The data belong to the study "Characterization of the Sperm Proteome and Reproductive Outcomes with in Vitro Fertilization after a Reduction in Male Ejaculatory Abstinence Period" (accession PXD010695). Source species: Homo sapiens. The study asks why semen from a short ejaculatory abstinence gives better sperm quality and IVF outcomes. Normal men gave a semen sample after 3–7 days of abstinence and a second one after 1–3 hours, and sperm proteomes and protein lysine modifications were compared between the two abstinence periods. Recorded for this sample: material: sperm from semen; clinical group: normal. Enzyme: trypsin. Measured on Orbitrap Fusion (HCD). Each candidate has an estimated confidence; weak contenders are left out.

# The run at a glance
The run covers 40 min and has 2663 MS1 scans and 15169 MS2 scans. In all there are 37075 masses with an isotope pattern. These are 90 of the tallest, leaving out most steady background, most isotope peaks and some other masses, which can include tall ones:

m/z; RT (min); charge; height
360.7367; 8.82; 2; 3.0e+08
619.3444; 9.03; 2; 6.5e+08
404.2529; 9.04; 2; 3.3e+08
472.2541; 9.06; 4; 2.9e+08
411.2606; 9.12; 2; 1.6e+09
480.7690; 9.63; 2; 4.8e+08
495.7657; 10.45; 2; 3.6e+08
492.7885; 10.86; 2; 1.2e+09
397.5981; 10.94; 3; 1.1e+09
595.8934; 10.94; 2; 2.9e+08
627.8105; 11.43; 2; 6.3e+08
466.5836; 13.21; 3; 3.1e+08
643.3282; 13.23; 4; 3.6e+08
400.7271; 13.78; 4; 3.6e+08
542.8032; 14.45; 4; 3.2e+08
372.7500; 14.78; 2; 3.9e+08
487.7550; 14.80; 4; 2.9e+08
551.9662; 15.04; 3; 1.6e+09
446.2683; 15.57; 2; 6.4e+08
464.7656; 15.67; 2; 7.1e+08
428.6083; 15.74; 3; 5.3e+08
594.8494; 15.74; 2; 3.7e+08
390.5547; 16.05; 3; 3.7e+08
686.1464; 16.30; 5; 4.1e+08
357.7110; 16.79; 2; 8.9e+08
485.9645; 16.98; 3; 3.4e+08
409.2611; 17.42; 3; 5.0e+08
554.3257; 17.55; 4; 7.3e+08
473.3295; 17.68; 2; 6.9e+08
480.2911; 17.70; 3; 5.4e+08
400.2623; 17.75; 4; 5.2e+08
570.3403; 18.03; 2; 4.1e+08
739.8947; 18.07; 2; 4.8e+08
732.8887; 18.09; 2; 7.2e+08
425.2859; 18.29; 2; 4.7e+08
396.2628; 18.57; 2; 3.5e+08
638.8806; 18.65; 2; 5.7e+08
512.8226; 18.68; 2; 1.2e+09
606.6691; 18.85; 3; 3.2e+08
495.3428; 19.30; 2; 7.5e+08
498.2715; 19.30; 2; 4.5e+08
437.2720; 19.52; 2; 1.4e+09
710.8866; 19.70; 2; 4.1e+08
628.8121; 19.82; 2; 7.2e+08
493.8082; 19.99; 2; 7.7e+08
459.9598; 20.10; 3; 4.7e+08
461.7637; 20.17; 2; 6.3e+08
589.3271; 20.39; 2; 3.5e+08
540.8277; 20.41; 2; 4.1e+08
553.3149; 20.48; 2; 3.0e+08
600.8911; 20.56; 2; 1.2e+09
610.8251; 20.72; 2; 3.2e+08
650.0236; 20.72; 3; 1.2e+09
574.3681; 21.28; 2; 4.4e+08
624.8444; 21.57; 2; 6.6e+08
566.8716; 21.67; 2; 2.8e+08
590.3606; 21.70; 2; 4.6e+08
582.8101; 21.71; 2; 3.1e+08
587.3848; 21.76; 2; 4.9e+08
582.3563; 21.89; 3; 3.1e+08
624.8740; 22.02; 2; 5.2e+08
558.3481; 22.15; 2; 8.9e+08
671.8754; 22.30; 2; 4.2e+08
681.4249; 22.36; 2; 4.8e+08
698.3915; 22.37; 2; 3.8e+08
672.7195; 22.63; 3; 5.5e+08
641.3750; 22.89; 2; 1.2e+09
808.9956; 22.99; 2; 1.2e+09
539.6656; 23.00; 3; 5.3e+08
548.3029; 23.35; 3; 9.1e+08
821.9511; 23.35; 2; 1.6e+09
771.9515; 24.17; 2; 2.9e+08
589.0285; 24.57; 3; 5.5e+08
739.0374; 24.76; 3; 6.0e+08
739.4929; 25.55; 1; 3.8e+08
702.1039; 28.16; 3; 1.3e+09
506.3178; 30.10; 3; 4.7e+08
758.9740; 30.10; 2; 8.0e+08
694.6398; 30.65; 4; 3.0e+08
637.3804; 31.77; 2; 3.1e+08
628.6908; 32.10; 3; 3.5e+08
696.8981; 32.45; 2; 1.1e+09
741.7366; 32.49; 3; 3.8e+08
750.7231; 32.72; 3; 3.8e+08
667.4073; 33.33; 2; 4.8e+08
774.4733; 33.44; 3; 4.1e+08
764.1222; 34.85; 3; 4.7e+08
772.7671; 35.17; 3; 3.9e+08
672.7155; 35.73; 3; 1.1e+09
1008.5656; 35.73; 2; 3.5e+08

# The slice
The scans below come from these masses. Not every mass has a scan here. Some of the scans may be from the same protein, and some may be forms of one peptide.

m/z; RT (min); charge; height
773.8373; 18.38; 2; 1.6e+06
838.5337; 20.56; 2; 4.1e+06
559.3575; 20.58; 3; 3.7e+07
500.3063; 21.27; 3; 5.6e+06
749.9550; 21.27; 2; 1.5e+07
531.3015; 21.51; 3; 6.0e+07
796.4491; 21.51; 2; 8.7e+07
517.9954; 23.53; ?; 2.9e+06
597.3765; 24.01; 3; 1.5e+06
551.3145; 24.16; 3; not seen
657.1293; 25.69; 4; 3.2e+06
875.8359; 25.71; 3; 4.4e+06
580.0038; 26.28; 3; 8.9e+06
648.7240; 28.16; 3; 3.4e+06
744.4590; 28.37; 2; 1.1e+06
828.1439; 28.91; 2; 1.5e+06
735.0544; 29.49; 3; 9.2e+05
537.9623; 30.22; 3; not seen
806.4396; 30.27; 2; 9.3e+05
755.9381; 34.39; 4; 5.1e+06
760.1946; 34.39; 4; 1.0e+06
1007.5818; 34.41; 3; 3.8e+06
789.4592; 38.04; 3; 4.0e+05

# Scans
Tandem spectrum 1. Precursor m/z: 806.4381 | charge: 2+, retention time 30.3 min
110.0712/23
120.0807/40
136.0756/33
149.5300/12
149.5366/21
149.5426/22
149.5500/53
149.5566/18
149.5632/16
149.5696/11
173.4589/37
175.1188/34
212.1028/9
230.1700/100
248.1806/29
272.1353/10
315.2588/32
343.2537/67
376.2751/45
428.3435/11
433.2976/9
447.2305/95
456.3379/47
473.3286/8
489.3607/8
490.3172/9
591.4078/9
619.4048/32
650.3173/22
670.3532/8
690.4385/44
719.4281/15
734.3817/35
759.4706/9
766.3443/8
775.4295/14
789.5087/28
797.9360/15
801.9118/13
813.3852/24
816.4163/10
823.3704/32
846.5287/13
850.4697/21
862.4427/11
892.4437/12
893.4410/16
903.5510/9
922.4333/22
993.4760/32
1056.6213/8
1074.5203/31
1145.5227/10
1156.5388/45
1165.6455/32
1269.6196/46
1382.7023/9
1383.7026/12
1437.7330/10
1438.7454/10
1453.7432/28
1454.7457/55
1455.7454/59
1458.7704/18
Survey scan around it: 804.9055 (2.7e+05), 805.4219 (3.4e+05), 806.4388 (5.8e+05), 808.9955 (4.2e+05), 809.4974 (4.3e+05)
Ranking:
- (tmt)-LLYAVGGFDGTNR (99%)
Source protein: Kelch-like ECH-associated protein 1 (KEAP1, Q14145)
Interpreted peaks: 120.0807 immonium F, 136.0756 immonium Y, 175.1188 y1, 230.1700 intact tag, 272.1353 y2-NH3, 315.2588 a1, 343.2537 b1, 428.3435 a2, 447.2305 y4, 456.3379 b2, 591.4078 a3, 619.4048 b3, 690.4385 b4, 766.3443 y7, 789.5087 b5, 823.3704 y8, 846.5287 b6, 903.5510 b7, 922.4333 y9, 993.4760 y10, 1156.5388 y11, 1165.6455 b9, 1269.6196 y12

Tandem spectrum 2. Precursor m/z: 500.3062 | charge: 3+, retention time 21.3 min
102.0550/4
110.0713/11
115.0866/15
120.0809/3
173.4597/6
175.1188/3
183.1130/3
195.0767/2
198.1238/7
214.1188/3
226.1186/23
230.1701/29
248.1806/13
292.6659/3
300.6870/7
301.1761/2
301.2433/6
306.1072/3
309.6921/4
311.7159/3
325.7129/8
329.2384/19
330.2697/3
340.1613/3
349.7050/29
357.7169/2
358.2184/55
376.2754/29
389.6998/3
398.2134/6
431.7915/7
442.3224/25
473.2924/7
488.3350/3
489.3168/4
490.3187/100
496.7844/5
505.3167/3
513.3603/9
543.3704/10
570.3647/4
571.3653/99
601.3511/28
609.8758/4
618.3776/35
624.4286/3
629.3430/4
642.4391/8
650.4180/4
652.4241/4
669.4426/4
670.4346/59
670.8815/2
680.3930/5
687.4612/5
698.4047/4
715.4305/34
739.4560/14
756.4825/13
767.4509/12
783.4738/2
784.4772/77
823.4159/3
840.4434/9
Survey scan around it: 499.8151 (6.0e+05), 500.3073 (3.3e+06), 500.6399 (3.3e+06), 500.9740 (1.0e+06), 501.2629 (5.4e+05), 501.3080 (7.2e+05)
Ranking:
- (tmt)-VLEVNPQNK(tmt) (99%)
Source protein: Peptidyl-prolyl cis-trans isomerase FKBP5 (FKBP5, Q13451)
Interpreted peaks: 102.0550 immonium E, 198.1238 PQ-CO internal, 214.1188 VN internal, 226.1186 PQ internal, 230.1701 intact tag, 301.1761 y3-NH3²⁺, 301.2433 a1, 309.6921 y3²⁺, 329.2384 b1, 340.1613 NPQ internal, 349.7050 y4-NH3²⁺, 358.2184 y4²⁺, 376.2754 y1, 442.3224 b2, 473.2924 y2-NH3, 490.3187 y2, 543.3704 a3, 571.3653 b3, 601.3511 y3-NH3, 618.3776 y3, 642.4391 a4, 652.4241 b4-H2O, 670.4346 b4, 698.4047 y4-NH3, 715.4305 y4, 756.4825 a5, 767.4509 b5-NH3, 784.4772 b5

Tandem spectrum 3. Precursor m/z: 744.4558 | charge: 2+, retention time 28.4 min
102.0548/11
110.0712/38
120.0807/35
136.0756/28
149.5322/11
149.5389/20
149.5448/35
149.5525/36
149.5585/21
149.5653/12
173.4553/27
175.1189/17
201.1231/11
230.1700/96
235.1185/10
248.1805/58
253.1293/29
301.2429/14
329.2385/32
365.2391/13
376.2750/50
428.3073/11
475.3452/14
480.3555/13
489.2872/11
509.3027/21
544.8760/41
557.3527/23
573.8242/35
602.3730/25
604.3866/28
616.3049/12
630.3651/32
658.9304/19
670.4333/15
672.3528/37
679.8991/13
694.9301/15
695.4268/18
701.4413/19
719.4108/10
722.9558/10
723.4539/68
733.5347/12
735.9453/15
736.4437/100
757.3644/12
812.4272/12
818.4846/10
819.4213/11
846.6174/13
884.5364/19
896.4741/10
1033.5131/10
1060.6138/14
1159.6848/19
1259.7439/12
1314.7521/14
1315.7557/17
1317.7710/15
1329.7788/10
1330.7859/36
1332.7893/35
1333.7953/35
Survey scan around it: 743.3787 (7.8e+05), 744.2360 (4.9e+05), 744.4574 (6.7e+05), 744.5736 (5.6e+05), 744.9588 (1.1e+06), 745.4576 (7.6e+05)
Ranking:
- (tmt)-VVEIVDEK(tmt)V (90%)
Source protein: La-related protein 1 (LARP1, Q6PKG0)
Interpreted peaks: 102.0548 immonium E, 230.1700 intact tag, 301.2429 a1, 329.2385 b1, 428.3073 b2, 475.3452 y2, 557.3527 b3, 604.3866 y3, 670.4333 b4, 719.4108 y4, 735.9453 p-NH3²⁺, 818.4846 y5, 884.5364 b6, 1060.6138 y7, 1159.6848 y8

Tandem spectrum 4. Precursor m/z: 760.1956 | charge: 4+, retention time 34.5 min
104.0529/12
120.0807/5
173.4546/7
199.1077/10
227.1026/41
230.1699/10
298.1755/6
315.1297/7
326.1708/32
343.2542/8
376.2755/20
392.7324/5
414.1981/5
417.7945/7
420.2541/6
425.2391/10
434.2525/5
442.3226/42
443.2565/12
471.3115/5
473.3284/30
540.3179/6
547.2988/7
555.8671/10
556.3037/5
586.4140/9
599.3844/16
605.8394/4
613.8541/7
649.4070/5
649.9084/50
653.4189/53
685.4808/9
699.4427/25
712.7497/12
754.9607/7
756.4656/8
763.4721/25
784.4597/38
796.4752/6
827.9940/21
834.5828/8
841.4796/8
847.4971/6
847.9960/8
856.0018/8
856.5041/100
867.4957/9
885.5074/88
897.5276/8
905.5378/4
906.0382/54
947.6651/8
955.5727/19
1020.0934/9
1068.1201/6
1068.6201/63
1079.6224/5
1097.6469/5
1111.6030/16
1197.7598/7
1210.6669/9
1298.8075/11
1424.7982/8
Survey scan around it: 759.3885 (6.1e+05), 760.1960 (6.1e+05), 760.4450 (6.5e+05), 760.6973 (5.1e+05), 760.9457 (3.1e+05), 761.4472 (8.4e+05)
Ranking:
- (tmt)-LVPNMTP(ox)EVVGEQVTSYLTK(tmt)K(tmt) isolated at M+1 (90%)
Source protein: Cytosolic non-specific dipeptidase (CNDP2, Q96KP4)
Interpreted peaks: 104.0529 immonium M, 230.1699 intact tag, 315.1297 GEQ internal, 343.2542 b1, 376.2755 y1, 414.1981 VGEQ internal, 417.7945 y3²⁺, 442.3226 b2, 555.8671 y5²⁺, 599.3844 y6²⁺, 649.9084 y7²⁺, 653.4189 b4, 699.4427 y8²⁺, 754.9607 y9-NH3²⁺, 756.4656 a5, 763.4721 y9²⁺, 784.4597 b5, 827.9940 y10²⁺, 834.5828 y3, 847.4971 y11-H2O²⁺, 847.9960 y11-NH3²⁺, 856.5041 y11²⁺, 867.4957 b6-H2O, 885.5074 b6, 897.5276 y12-NH3²⁺, 906.0382 y12²⁺, 947.6651 y4, 955.5727 y13²⁺, 1020.0934 y14²⁺, 1197.7598 y6, 1298.8075 y7

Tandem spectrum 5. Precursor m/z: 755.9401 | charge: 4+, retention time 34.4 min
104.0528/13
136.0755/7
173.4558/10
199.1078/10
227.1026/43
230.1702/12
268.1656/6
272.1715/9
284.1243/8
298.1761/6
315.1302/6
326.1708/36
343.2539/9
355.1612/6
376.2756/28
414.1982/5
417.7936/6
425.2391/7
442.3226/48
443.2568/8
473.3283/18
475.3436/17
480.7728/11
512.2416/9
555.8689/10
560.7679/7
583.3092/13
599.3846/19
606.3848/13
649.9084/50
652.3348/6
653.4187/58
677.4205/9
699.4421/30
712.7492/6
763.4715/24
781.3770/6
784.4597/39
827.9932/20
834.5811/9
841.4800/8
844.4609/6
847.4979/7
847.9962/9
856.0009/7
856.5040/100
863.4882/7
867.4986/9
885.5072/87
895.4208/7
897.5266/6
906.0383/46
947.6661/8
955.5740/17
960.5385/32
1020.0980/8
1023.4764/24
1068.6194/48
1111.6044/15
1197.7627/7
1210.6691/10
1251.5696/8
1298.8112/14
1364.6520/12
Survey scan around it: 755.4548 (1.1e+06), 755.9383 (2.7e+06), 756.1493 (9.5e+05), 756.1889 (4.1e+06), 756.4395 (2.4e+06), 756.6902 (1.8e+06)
Ranking:
- (tmt)-LVPNMTPEVVGEQVTSYLTK(tmt)K(tmt) (99%)
Source protein: Cytosolic non-specific dipeptidase (CNDP2, Q96KP4)
Interpreted peaks: 104.0528 immonium M, 136.0755 immonium Y, 199.1078 TP internal, 227.1026 PE internal, 230.1702 intact tag, 315.1302 GEQ internal, 326.1708 PEV internal, 343.2539 b1, 376.2756 y1, 414.1982 VGEQ internal, 417.7936 y3²⁺, 425.2391 PEVV internal, 442.3226 b2, 555.8689 y5²⁺, 599.3846 y6²⁺, 649.9084 y7²⁺, 653.4187 b4, 699.4421 y8²⁺, 712.7492 y15³⁺, 763.4715 y9²⁺, 784.4597 b5, 827.9932 y10²⁺, 834.5811 y3, 847.4979 y11-H2O²⁺, 847.9962 y11-NH3²⁺, 856.5040 y11²⁺, 867.4986 b6-H2O, 885.5072 b6, 897.5266 y12-NH3²⁺, 906.0383 y12²⁺, 947.6661 y4, 955.5740 y13²⁺, 1020.0980 y14²⁺, 1068.6194 y15²⁺, 1111.6044 b8, 1197.7627 y6, 1210.6691 b9, 1298.8112 y7
Likely interfering peptide: (tmt)-VYC(cam)ENQPMLPIGLSDIPGEAMVK(tmt)/4 at m/z 755.65, with 475.3436 y2, 606.3848 y3, 652.3348 b3, 677.4205 y4, 781.3770 b4, 863.4882 y6, 895.4208 b5, 960.5385 y7, 1023.4764 b6, 1251.5696 b8, 1364.6520 b9

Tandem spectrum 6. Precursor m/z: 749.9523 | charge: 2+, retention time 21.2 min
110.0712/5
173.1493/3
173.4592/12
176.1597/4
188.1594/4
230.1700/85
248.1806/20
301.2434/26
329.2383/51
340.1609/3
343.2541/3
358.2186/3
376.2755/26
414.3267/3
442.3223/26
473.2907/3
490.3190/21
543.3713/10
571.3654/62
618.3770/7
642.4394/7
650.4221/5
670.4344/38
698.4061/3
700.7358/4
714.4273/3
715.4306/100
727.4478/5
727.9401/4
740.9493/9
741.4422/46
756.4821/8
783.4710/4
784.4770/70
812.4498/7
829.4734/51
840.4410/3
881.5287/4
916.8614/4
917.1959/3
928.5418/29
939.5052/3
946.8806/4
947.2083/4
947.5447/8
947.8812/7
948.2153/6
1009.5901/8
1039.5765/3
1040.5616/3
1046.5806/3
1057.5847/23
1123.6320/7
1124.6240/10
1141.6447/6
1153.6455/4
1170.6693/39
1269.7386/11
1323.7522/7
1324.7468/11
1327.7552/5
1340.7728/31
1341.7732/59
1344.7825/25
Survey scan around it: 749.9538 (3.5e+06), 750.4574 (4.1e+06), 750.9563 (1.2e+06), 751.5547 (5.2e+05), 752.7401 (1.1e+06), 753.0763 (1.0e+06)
Same neutral mass as scan 2, in a different charge state and at about the same time. Recurring here: that scan's b3, b4, b5, y1, y2, y3, y4 and y4²⁺.
Ranking:
- (tmt)-VLEVNPQNK(tmt) (99%)
Source protein: Peptidyl-prolyl cis-trans isomerase FKBP5 (FKBP5, Q13451)
Interpreted peaks: 230.1700 intact tag, 301.2434 a1, 329.2383 b1, 340.1609 NPQ internal, 358.2186 y4²⁺, 376.2755 y1, 414.3267 a2, 442.3223 b2, 473.2907 y2-NH3, 490.3190 y2, 543.3713 a3, 571.3654 b3, 618.3770 y3, 642.4394 a4, 670.4344 b4, 698.4061 y4-NH3, 715.4306 y4, 740.9493 p-H2O²⁺, 741.4422 p-NH3²⁺, 756.4821 a5, 784.4770 b5, 812.4498 y5-NH3, 829.4734 y5, 881.5287 b6, 928.5418 y6, 1009.5901 b7, 1039.5765 y7-H2O, 1040.5616 y7-NH3, 1057.5847 y7, 1123.6320 b8, 1153.6455 y8-NH3, 1170.6693 y8

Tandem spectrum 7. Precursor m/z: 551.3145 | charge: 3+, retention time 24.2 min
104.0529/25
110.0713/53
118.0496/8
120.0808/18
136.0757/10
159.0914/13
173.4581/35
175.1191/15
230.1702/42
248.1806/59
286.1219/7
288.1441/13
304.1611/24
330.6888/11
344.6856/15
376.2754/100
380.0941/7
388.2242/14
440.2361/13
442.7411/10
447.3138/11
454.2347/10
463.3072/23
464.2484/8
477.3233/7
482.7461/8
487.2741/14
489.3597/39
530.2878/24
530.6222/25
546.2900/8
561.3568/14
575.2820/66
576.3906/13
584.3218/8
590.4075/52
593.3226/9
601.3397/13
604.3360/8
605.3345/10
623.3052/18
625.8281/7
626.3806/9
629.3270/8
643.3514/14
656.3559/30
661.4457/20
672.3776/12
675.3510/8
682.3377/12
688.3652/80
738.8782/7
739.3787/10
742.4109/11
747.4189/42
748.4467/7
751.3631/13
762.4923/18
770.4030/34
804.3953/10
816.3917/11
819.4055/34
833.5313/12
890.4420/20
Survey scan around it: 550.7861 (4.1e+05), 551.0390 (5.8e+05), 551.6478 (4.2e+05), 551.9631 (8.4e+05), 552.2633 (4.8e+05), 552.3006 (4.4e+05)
Ranking:
- (tmt)-GC(cam)QLMATATLK(tmt) (99%)
Source protein: Serine/threonine-protein kinase MRCK beta (CDC42BPB, Q9Y5S2)
Interpreted peaks: 104.0529 immonium M, 230.1702 intact tag, 376.2754 y1, 489.3597 y2, 575.2820 b3, 590.4075 y3, 661.4457 y4, 688.3652 b4, 762.4923 y5, 819.4055 b5, 833.5313 y6, 890.4420 b6

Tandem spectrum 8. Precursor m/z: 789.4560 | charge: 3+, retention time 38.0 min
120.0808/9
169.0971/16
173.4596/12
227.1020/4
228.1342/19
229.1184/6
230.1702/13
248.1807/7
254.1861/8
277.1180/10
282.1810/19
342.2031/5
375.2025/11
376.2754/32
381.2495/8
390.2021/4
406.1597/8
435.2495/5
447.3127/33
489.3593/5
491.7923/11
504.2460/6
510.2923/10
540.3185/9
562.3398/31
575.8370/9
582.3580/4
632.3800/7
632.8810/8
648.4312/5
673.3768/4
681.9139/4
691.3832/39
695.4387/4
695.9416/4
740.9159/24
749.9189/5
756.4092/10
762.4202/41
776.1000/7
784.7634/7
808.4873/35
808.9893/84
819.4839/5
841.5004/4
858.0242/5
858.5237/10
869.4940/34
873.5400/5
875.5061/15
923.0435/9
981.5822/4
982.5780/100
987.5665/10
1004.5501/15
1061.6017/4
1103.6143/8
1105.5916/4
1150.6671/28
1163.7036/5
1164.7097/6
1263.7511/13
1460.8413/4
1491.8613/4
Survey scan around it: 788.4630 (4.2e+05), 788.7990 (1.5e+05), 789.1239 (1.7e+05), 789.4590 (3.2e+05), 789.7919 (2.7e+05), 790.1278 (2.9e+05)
Ranking:
- (tmt)-Q(-nh3)LSQSLLPAIVELAEDAK(tmt) (35%)
- (tmt)-QLSQ(-nh3)SLLPAIVELAEDAK(tmt) (35%)
Positional isomers that this scan does not fully resolve.
Source protein: Serine/threonine-protein phosphatase 2A 65 kDa regulatory subunit A alpha isoform (PPP2R1A, P30153) (or a close relative), if the peptide is right
Interpreted peaks under the best match: 169.0971 PA internal, 229.1184 VE internal, 230.1702 intact tag, 282.1810 LPA internal, 342.2031 IVE internal, 376.2754 y1, 381.2495 PAIV internal, 447.3127 y2, 510.2923 PAIVE internal, 562.3398 y3, 673.3768 y4-H2O, 691.3832 y4, 756.4092 b5, 762.4202 y5, 841.5004 a6, 869.4940 b6, 875.5061 y6, 982.5780 b7, 1004.5501 y7, 1103.6143 y8, 1150.6671 b9, 1263.7511 b10, 1491.8613 b12

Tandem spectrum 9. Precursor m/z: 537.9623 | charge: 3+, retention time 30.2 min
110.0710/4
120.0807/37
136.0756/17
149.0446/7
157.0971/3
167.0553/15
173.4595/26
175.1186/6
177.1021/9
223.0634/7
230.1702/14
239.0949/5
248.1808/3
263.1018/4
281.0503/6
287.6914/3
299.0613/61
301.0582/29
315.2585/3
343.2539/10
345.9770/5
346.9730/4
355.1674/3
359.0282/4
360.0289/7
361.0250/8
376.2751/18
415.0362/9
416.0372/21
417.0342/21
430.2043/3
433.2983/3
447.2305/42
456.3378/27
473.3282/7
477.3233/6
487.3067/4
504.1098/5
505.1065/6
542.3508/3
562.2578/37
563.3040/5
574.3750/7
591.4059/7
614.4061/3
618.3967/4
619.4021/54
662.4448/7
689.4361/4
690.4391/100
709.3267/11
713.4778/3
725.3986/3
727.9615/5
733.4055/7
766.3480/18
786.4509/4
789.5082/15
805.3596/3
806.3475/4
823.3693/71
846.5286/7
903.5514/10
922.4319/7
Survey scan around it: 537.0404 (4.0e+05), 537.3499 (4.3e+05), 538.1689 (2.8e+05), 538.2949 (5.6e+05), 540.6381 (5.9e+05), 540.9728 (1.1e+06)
The same neutral mass as scan 1, at another charge and at about the same time. Recurring here: scan 1's b5, b6, b7, y1, y4, y7, y8 and y9.
Ranking:
- (tmt)-LLYAVGGFDGTNR (99%)
Source protein: Kelch-like ECH-associated protein 1 (KEAP1, Q14145)
Interpreted peaks: 120.0807 immonium F, 136.0756 immonium Y, 157.0971 VG internal, 175.1186 y1, 230.1702 intact tag, 263.1018 FD internal, 315.2585 a1, 343.2539 b1, 355.1674 y6²⁺, 430.2043 y4-NH3, 447.2305 y4, 456.3378 b2, 562.2578 y5, 591.4059 a3, 619.4021 b3, 662.4448 a4, 690.4391 b4, 709.3267 y6, 766.3480 y7, 789.5082 b5, 805.3596 y8-H2O, 806.3475 y8-NH3, 823.3693 y8, 846.5286 b6, 903.5514 b7, 922.4319 y9

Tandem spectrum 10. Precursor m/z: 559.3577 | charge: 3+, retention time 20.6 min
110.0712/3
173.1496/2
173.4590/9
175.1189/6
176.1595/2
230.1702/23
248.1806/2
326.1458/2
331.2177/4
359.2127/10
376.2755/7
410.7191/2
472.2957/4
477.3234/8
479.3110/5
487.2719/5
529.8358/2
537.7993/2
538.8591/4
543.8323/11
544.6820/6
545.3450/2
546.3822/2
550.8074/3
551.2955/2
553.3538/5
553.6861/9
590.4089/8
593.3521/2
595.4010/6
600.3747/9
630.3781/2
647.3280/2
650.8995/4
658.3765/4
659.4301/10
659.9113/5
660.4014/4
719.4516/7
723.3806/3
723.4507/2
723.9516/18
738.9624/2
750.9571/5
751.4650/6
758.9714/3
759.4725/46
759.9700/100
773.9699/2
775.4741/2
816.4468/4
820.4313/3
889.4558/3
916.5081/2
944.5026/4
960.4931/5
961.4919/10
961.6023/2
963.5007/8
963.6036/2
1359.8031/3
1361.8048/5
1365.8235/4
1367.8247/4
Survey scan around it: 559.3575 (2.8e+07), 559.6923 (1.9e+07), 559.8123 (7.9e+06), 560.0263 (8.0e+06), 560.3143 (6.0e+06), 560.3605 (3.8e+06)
Ranking:
- (tmt)-EQLK(tmt)ELTK(tmt) (99%)
Source protein: 26S proteasome regulatory subunit 10B (PSMC6, P62333)
Interpreted peaks: 230.1702 intact tag, 331.2177 a1, 359.2127 b1, 376.2755 y1, 477.3234 y2, 479.3110 b4²⁺, 487.2719 b2, 538.8591 y5²⁺, 543.8323 b5²⁺, 553.3538 p-H2O³⁺, 553.6861 p-NH3³⁺, 590.4089 y3, 595.4010 y6²⁺, 600.3747 b6²⁺, 650.8995 b7²⁺, 659.4301 y7²⁺, 719.4516 y4

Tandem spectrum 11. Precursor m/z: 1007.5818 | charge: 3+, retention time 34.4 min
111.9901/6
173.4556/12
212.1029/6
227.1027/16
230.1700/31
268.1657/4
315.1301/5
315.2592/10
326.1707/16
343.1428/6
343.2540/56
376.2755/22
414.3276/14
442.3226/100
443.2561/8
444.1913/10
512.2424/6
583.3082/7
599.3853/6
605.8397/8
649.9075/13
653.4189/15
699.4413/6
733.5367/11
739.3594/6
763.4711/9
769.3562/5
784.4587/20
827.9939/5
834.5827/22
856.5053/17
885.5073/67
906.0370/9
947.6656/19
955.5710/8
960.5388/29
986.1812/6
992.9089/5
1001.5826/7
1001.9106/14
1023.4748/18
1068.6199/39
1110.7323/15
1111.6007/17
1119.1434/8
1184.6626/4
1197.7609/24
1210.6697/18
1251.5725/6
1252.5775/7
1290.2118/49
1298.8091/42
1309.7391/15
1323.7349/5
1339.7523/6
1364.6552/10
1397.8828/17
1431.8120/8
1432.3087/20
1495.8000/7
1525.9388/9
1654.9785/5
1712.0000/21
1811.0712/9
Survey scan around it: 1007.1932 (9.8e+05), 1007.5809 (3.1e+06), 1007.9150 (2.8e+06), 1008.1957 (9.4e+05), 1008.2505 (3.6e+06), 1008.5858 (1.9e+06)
The same neutral mass as scan 5, in a different charge state and at about the same time. The peaks in common include that scan's y7²⁺, y8²⁺, y9²⁺, y10²⁺, y11²⁺, y12²⁺, y13²⁺ and y15²⁺.
Ranking:
- (tmt)-LVPNMTPEVVGEQVTSYLTK(tmt)K(tmt) (99%)
Source protein: Cytosolic non-specific dipeptidase (CNDP2, Q96KP4)
Interpreted peaks: 212.1029 PN internal, 227.1027 PE internal, 230.1700 intact tag, 315.1301 GEQ internal, 315.2592 a1, 326.1707 PEV internal, 343.1428 PNM internal, 343.2540 b1, 376.2755 y1, 414.3276 a2, 442.3226 b2, 444.1913 PNMT internal, 599.3853 y6²⁺, 649.9075 y7²⁺, 653.4189 b4, 699.4413 y8²⁺, 733.5367 y2, 763.4711 y9²⁺, 784.4587 b5, 827.9939 y10²⁺, 834.5827 y3, 856.5053 y11²⁺, 885.5073 b6, 906.0370 y12²⁺, 947.6656 y4, 955.5710 y13²⁺, 1001.5826 p-H2O³⁺, 1001.9106 p-NH3³⁺, 1068.6199 y15²⁺, 1110.7323 y5, 1111.6007 b8, 1119.1434 y16²⁺, 1184.6626 y17²⁺, 1197.7609 y6, 1210.6697 b9, 1290.2118 y19²⁺, 1298.8091 y7, 1309.7391 b10, 1339.7523 y20²⁺, 1397.8828 y8, 1495.8000 b12, 1525.9388 y9, 1654.9785 y10, 1712.0000 y11, 1811.0712 y12
Likely interfering peptide: (tmt)-VYC(cam)ENQPMLPIGLSDIPGEAMVK(tmt)/3 at m/z 1007.19, with 960.5388 y7, 1023.4748 b6, 1251.5725 b8, 1364.6552 b9

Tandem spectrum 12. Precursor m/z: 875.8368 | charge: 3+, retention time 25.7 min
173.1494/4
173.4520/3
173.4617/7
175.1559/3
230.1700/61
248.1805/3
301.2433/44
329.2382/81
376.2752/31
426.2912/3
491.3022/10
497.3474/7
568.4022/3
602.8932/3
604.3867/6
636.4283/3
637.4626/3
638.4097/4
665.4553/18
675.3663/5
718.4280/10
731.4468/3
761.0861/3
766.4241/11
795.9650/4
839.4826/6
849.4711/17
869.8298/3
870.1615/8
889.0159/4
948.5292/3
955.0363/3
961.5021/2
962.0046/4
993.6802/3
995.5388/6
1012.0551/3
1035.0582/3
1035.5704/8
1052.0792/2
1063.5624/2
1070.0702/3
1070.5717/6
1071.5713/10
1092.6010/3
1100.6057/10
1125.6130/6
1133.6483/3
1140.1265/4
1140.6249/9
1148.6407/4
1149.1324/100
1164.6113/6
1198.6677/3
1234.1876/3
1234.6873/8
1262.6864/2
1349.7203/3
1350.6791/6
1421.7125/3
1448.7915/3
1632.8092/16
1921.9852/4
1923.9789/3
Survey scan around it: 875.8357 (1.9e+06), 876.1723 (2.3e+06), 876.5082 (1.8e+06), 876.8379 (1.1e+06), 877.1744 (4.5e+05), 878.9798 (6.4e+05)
Ranking:
- (tmt)-VPPIK(tmt)PNAGEESVMNLDK(tmt) (99%)
Source protein: Succinate dehydrogenase [ubiquinone] flavoprotein subunit, mitochondrial (SDHA, P31040)
Interpreted peaks: 230.1700 intact tag, 301.2433 a1, 329.2382 b1, 376.2752 y1, 426.2912 b2, 491.3022 y2, 497.3474 b5²⁺, 568.4022 PIK(tmt) internal, 602.8932 b7²⁺, 604.3867 y3, 636.4283 b4, 638.4097 b8²⁺, 665.4553 PPIK(tmt) internal, 718.4280 y4, 731.4468 b10²⁺, 766.4241 y17³⁺, 795.9650 b11²⁺, 839.4826 b12²⁺, 849.4711 y5, 869.8298 p-H2O³⁺, 870.1615 p-NH3³⁺, 889.0159 b13²⁺, 948.5292 y6, 993.6802 b5, 995.5388 y14²⁺, 1035.5704 y7, 1052.0792 y15²⁺, 1100.6057 y16²⁺, 1125.6130 b17²⁺, 1140.1265 y17-H2O²⁺, 1140.6249 y17-NH3²⁺, 1149.1324 y17²⁺, 1164.6113 y8, 1350.6791 y10, 1421.7125 y11, 1632.8092 y13

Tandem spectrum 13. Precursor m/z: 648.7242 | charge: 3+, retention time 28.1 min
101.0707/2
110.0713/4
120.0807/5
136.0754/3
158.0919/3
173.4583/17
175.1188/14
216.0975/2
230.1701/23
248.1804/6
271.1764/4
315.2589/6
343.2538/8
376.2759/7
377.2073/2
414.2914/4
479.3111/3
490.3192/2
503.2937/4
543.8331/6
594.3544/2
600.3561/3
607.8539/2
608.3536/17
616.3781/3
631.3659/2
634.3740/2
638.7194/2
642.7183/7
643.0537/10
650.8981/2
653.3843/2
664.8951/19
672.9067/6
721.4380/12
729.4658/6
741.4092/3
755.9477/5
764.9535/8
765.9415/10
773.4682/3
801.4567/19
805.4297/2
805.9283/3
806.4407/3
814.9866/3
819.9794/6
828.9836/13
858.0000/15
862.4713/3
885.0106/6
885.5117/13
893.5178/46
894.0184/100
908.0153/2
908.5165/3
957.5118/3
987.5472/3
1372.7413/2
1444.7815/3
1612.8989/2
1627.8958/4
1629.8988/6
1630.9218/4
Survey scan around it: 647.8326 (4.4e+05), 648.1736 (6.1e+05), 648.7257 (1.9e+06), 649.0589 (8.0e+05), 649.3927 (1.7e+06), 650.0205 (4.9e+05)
Ranking:
- (tmt)-LAGEK(tmt)EELLSQIR (99%)
Source protein: Leucine-rich repeat flightless-interacting protein 2 (LRRFIP2, Q9Y608)
Interpreted peaks: 101.0707 immonium Q, 158.0919 y1-NH3, 175.1188 y1, 216.0975 SQ internal, 230.1701 intact tag, 271.1764 y2-NH3, 315.2589 a1, 343.2538 b1, 414.2914 b2, 479.3111 b5²⁺, 503.2937 y4, 543.8331 b6²⁺, 600.3561 b4, 608.3536 b7²⁺, 616.3781 y5, 642.7183 p-H2O³⁺, 643.0537 p-NH3³⁺, 664.8951 b8²⁺, 672.9067 y9²⁺, 721.4380 b9²⁺, 729.4658 y6, 755.9477 b10-H2O²⁺, 764.9535 b10²⁺, 765.9415 y11²⁺, 801.4567 y12²⁺, 819.9794 b11-H2O²⁺, 828.9836 b11²⁺, 987.5472 y8

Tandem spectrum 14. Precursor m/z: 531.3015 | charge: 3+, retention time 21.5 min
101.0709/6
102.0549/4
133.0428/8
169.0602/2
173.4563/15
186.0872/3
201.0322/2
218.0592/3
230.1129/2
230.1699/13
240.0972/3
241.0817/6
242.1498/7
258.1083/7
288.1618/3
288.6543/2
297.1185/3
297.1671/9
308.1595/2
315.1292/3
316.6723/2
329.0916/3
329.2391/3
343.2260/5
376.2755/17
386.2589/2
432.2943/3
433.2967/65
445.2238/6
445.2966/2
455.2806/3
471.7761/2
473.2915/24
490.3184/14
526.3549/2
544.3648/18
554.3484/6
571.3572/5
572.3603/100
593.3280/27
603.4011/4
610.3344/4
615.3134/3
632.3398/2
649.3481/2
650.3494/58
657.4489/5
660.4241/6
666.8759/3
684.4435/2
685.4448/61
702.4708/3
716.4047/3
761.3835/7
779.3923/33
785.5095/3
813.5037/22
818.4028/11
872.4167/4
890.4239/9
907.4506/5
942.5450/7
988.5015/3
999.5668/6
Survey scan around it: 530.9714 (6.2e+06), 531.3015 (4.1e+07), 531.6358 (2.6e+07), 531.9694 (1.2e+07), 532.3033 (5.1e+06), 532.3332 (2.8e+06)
Ranking:
- (tmt)-VGSVLQEGC(cam)GK(tmt) (99%)
Source protein: Succinate dehydrogenase [ubiquinone] flavoprotein subunit, mitochondrial (SDHA, P31040)
Interpreted peaks: 101.0709 immonium Q, 102.0549 immonium E, 133.0428 immonium C(cam), 218.0592 GC(cam) internal, 230.1129 QE-CO internal, 230.1699 intact tag, 240.0972 QE-H2O internal, 242.1498 LQ internal, 258.1083 QE internal, 288.6543 y3-NH3²⁺, 297.1185 QEG-H2O internal, 297.1671 y3²⁺, 315.1292 QEG internal, 329.2391 b1, 376.2755 y1, 386.2589 b2, 433.2967 y2, 445.2238 y6-H2O²⁺, 445.2966 a3, 455.2806 b3-H2O, 473.2915 b3, 544.3648 a4, 554.3484 b4-H2O, 572.3603 b4, 593.3280 y3, 632.3398 y4-H2O, 650.3494 y4, 657.4489 a5, 685.4448 b5, 761.3835 y5-H2O, 779.3923 y5, 785.5095 a6, 813.5037 b6, 890.4239 y6-NH3, 907.4506 y6, 942.5450 b7, 999.5668 b8

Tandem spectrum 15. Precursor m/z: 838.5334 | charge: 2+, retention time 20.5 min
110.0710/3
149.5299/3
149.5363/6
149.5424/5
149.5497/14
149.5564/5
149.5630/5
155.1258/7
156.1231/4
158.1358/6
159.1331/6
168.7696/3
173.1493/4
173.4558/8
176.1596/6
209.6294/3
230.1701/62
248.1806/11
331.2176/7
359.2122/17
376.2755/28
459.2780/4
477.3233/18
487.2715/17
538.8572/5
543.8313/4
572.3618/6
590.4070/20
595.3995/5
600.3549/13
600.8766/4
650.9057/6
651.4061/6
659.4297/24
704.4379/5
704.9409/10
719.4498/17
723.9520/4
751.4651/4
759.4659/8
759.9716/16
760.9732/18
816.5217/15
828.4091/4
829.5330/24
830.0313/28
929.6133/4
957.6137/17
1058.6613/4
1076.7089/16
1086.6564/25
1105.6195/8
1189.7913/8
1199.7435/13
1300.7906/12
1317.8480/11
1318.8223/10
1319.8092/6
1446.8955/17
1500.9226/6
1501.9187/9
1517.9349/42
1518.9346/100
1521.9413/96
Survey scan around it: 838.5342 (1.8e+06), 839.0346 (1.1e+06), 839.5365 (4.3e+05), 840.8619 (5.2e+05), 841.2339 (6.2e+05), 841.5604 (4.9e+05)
Same neutral mass as scan 10, at another charge and at about the same time. Recurring here: scan 10's b5²⁺, y1, y2, y3, y4, y5²⁺, y6²⁺ and y7²⁺.
Ranking:
- (tmt)-EQLK(tmt)ELTK(tmt) (99%)
Source protein: 26S proteasome regulatory subunit 10B (PSMC6, P62333)
Interpreted peaks: 230.1701 intact tag, 331.2176 a1, 359.2122 b1, 376.2755 y1, 459.2780 a2, 477.3233 y2, 487.2715 b2, 538.8572 y5²⁺, 543.8313 b5²⁺, 572.3618 a3, 590.4070 y3, 595.3995 y6²⁺, 600.3549 b3, 659.4297 y7²⁺, 719.4498 y4, 829.5330 p-H2O²⁺, 830.0313 p-H2O²⁺ 13C, 929.6133 a4, 957.6137 b4, 1058.6613 a5, 1076.7089 y5, 1086.6564 b5, 1189.7913 y6, 1199.7435 b6, 1300.7906 b7, 1317.8480 y7

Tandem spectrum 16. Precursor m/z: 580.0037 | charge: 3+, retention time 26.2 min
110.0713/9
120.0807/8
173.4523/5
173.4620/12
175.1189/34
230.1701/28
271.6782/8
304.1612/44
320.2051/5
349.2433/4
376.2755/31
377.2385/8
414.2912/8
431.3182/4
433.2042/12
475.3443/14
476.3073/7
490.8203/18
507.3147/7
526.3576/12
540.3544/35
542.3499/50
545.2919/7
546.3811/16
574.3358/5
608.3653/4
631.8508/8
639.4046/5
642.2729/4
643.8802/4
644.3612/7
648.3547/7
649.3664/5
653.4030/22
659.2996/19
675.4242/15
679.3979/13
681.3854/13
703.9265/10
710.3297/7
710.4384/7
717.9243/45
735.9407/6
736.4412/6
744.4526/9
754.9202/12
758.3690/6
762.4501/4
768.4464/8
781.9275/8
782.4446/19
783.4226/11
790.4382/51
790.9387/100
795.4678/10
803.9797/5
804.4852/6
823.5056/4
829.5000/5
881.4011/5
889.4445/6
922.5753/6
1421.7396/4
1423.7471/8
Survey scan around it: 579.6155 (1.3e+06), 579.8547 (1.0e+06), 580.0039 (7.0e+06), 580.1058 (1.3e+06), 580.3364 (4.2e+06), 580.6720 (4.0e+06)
Ranking:
- (tmt)-FVFK(tmt)VPEEER (99%)
Source protein: Serine/threonine-protein kinase MRCK beta (CDC42BPB, Q9Y5S2)
Interpreted peaks: 120.0807 immonium F, 175.1189 y1, 230.1701 intact tag, 304.1612 y2, 349.2433 a1, 377.2385 b1, 433.2042 y3, 476.3073 b2, 490.8203 b4²⁺, 540.3544 b5²⁺, 631.8508 y8²⁺, 642.2729 y5-NH3, 653.4030 b7²⁺, 659.2996 y5, 681.3854 y9²⁺, 717.9243 b8²⁺, 758.3690 y6, 782.4446 b9²⁺

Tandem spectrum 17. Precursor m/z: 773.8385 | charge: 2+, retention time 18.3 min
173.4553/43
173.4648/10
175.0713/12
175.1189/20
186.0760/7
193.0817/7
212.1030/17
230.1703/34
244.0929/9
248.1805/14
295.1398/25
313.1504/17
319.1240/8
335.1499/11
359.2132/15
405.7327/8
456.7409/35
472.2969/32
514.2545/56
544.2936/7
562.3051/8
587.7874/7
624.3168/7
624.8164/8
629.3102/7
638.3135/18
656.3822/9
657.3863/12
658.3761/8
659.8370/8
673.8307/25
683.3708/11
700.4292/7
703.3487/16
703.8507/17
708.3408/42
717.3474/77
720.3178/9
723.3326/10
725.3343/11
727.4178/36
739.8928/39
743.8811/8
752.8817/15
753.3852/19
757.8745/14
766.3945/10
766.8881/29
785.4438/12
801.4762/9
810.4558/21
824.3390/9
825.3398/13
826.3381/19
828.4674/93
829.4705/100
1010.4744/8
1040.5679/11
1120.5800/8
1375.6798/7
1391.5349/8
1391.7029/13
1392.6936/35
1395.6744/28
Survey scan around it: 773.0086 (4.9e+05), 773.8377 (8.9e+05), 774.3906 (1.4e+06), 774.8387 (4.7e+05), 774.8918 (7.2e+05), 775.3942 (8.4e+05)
Ranking: not identified

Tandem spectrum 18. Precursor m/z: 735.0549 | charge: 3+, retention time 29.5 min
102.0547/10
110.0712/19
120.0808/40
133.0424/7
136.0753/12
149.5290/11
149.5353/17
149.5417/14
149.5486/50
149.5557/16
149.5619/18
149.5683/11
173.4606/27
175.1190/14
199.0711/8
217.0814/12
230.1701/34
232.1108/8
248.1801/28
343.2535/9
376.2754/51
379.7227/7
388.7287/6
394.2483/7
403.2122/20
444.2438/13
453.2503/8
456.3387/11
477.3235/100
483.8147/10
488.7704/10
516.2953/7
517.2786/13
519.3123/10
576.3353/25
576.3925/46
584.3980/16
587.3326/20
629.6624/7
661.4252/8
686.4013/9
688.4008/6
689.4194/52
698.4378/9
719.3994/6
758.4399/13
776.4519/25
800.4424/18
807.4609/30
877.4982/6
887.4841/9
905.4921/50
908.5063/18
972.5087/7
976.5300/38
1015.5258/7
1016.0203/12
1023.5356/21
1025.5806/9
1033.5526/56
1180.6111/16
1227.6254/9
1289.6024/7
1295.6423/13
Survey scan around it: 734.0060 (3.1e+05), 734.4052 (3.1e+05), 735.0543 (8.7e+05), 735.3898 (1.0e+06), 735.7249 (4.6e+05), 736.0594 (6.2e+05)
Ranking:
- (tmt)-AAFGLSEAGFN(deam)TAC(cam)VTK(tmt) (99%)
Source protein: Succinate dehydrogenase [ubiquinone] flavoprotein subunit, mitochondrial (SDHA, P31040)
Interpreted peaks: 102.0547 immonium E, 120.0808 immonium F, 133.0424 immonium C(cam), 199.0711 SE-H2O internal, 217.0814 SE internal, 230.1701 intact tag, 376.2754 y1, 477.3235 y2, 519.3123 b3, 576.3353 b4, 576.3925 y3, 661.4252 a5, 689.4194 b5, 719.3994 y4-NH3, 758.4399 b6-H2O, 776.4519 b6, 807.4609 y5, 877.4982 a7, 887.4841 b7-H2O, 905.4921 b7, 908.5063 y6, 976.5300 b8, 1023.5356 y7, 1033.5526 b9, 1180.6111 b10, 1227.6254 y9, 1295.6423 b11

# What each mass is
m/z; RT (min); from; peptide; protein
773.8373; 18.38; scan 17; not assigned; -
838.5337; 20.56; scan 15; (tmt)-EQLK(tmt)ELTK(tmt); PSMC6
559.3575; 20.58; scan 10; (tmt)-EQLK(tmt)ELTK(tmt); PSMC6
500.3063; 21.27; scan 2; (tmt)-VLEVNPQNK(tmt); FKBP5
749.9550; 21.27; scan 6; (tmt)-VLEVNPQNK(tmt); FKBP5
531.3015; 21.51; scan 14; (tmt)-VGSVLQEGC(cam)GK(tmt); SDHA
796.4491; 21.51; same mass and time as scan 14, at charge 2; (tmt)-VGSVLQEGC(cam)GK(tmt); SDHA
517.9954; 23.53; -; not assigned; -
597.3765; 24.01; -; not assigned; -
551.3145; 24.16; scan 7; (tmt)-GC(cam)QLMATATLK(tmt); CDC42BPB
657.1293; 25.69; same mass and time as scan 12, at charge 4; (tmt)-VPPIK(tmt)PNAGEESVMNLDK(tmt); SDHA
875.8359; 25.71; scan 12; (tmt)-VPPIK(tmt)PNAGEESVMNLDK(tmt); SDHA
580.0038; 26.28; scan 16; (tmt)-FVFK(tmt)VPEEER; CDC42BPB
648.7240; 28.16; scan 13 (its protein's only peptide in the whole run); (tmt)-LAGEK(tmt)EELLSQIR; LRRFIP2 (rests on one peptide)
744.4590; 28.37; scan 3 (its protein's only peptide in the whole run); (tmt)-VVEIVDEK(tmt)V; LARP1 (rests on one peptide)
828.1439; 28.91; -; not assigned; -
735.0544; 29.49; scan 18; (tmt)-AAFGLSEAGFN(deam)TAC(cam)VTK(tmt); SDHA
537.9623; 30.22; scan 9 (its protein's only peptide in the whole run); (tmt)-LLYAVGGFDGTNR; KEAP1 (rests on one peptide)
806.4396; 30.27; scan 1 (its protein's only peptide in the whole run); (tmt)-LLYAVGGFDGTNR; KEAP1 (rests on one peptide)
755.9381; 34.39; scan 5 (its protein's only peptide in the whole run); (tmt)-LVPNMTPEVVGEQVTSYLTK(tmt)K(tmt); CNDP2 (rests on one peptide)
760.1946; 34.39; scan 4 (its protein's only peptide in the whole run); (tmt)-LVPNMTP(ox)EVVGEQVTSYLTK(tmt)K(tmt) isolated at M+1; CNDP2 (rests on one peptide)
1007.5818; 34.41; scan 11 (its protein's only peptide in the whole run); (tmt)-LVPNMTPEVVGEQVTSYLTK(tmt)K(tmt); CNDP2 (rests on one peptide)
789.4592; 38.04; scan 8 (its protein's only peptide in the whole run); (tmt)-Q(-nh3)LSQSLLPAIVELAEDAK(tmt) (only a guess); PPP2R1A (or a close relative), if the peptide is right (rests on one peptide)

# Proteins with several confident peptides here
- Scans 7 and 16: 2 peptides of Serine/threonine-protein kinase MRCK beta (CDC42BPB, Q9Y5S2). These scans cover residues 1327-1337 and 1556-1565 of its 1711 residues.
- Scans 12, 14 and 18: 3 peptides of Succinate dehydrogenase [ubiquinone] flavoprotein subunit, mitochondrial (SDHA, P31040). These scans cover residues 76-92, 481-498 and 528-538 of its 664 residues.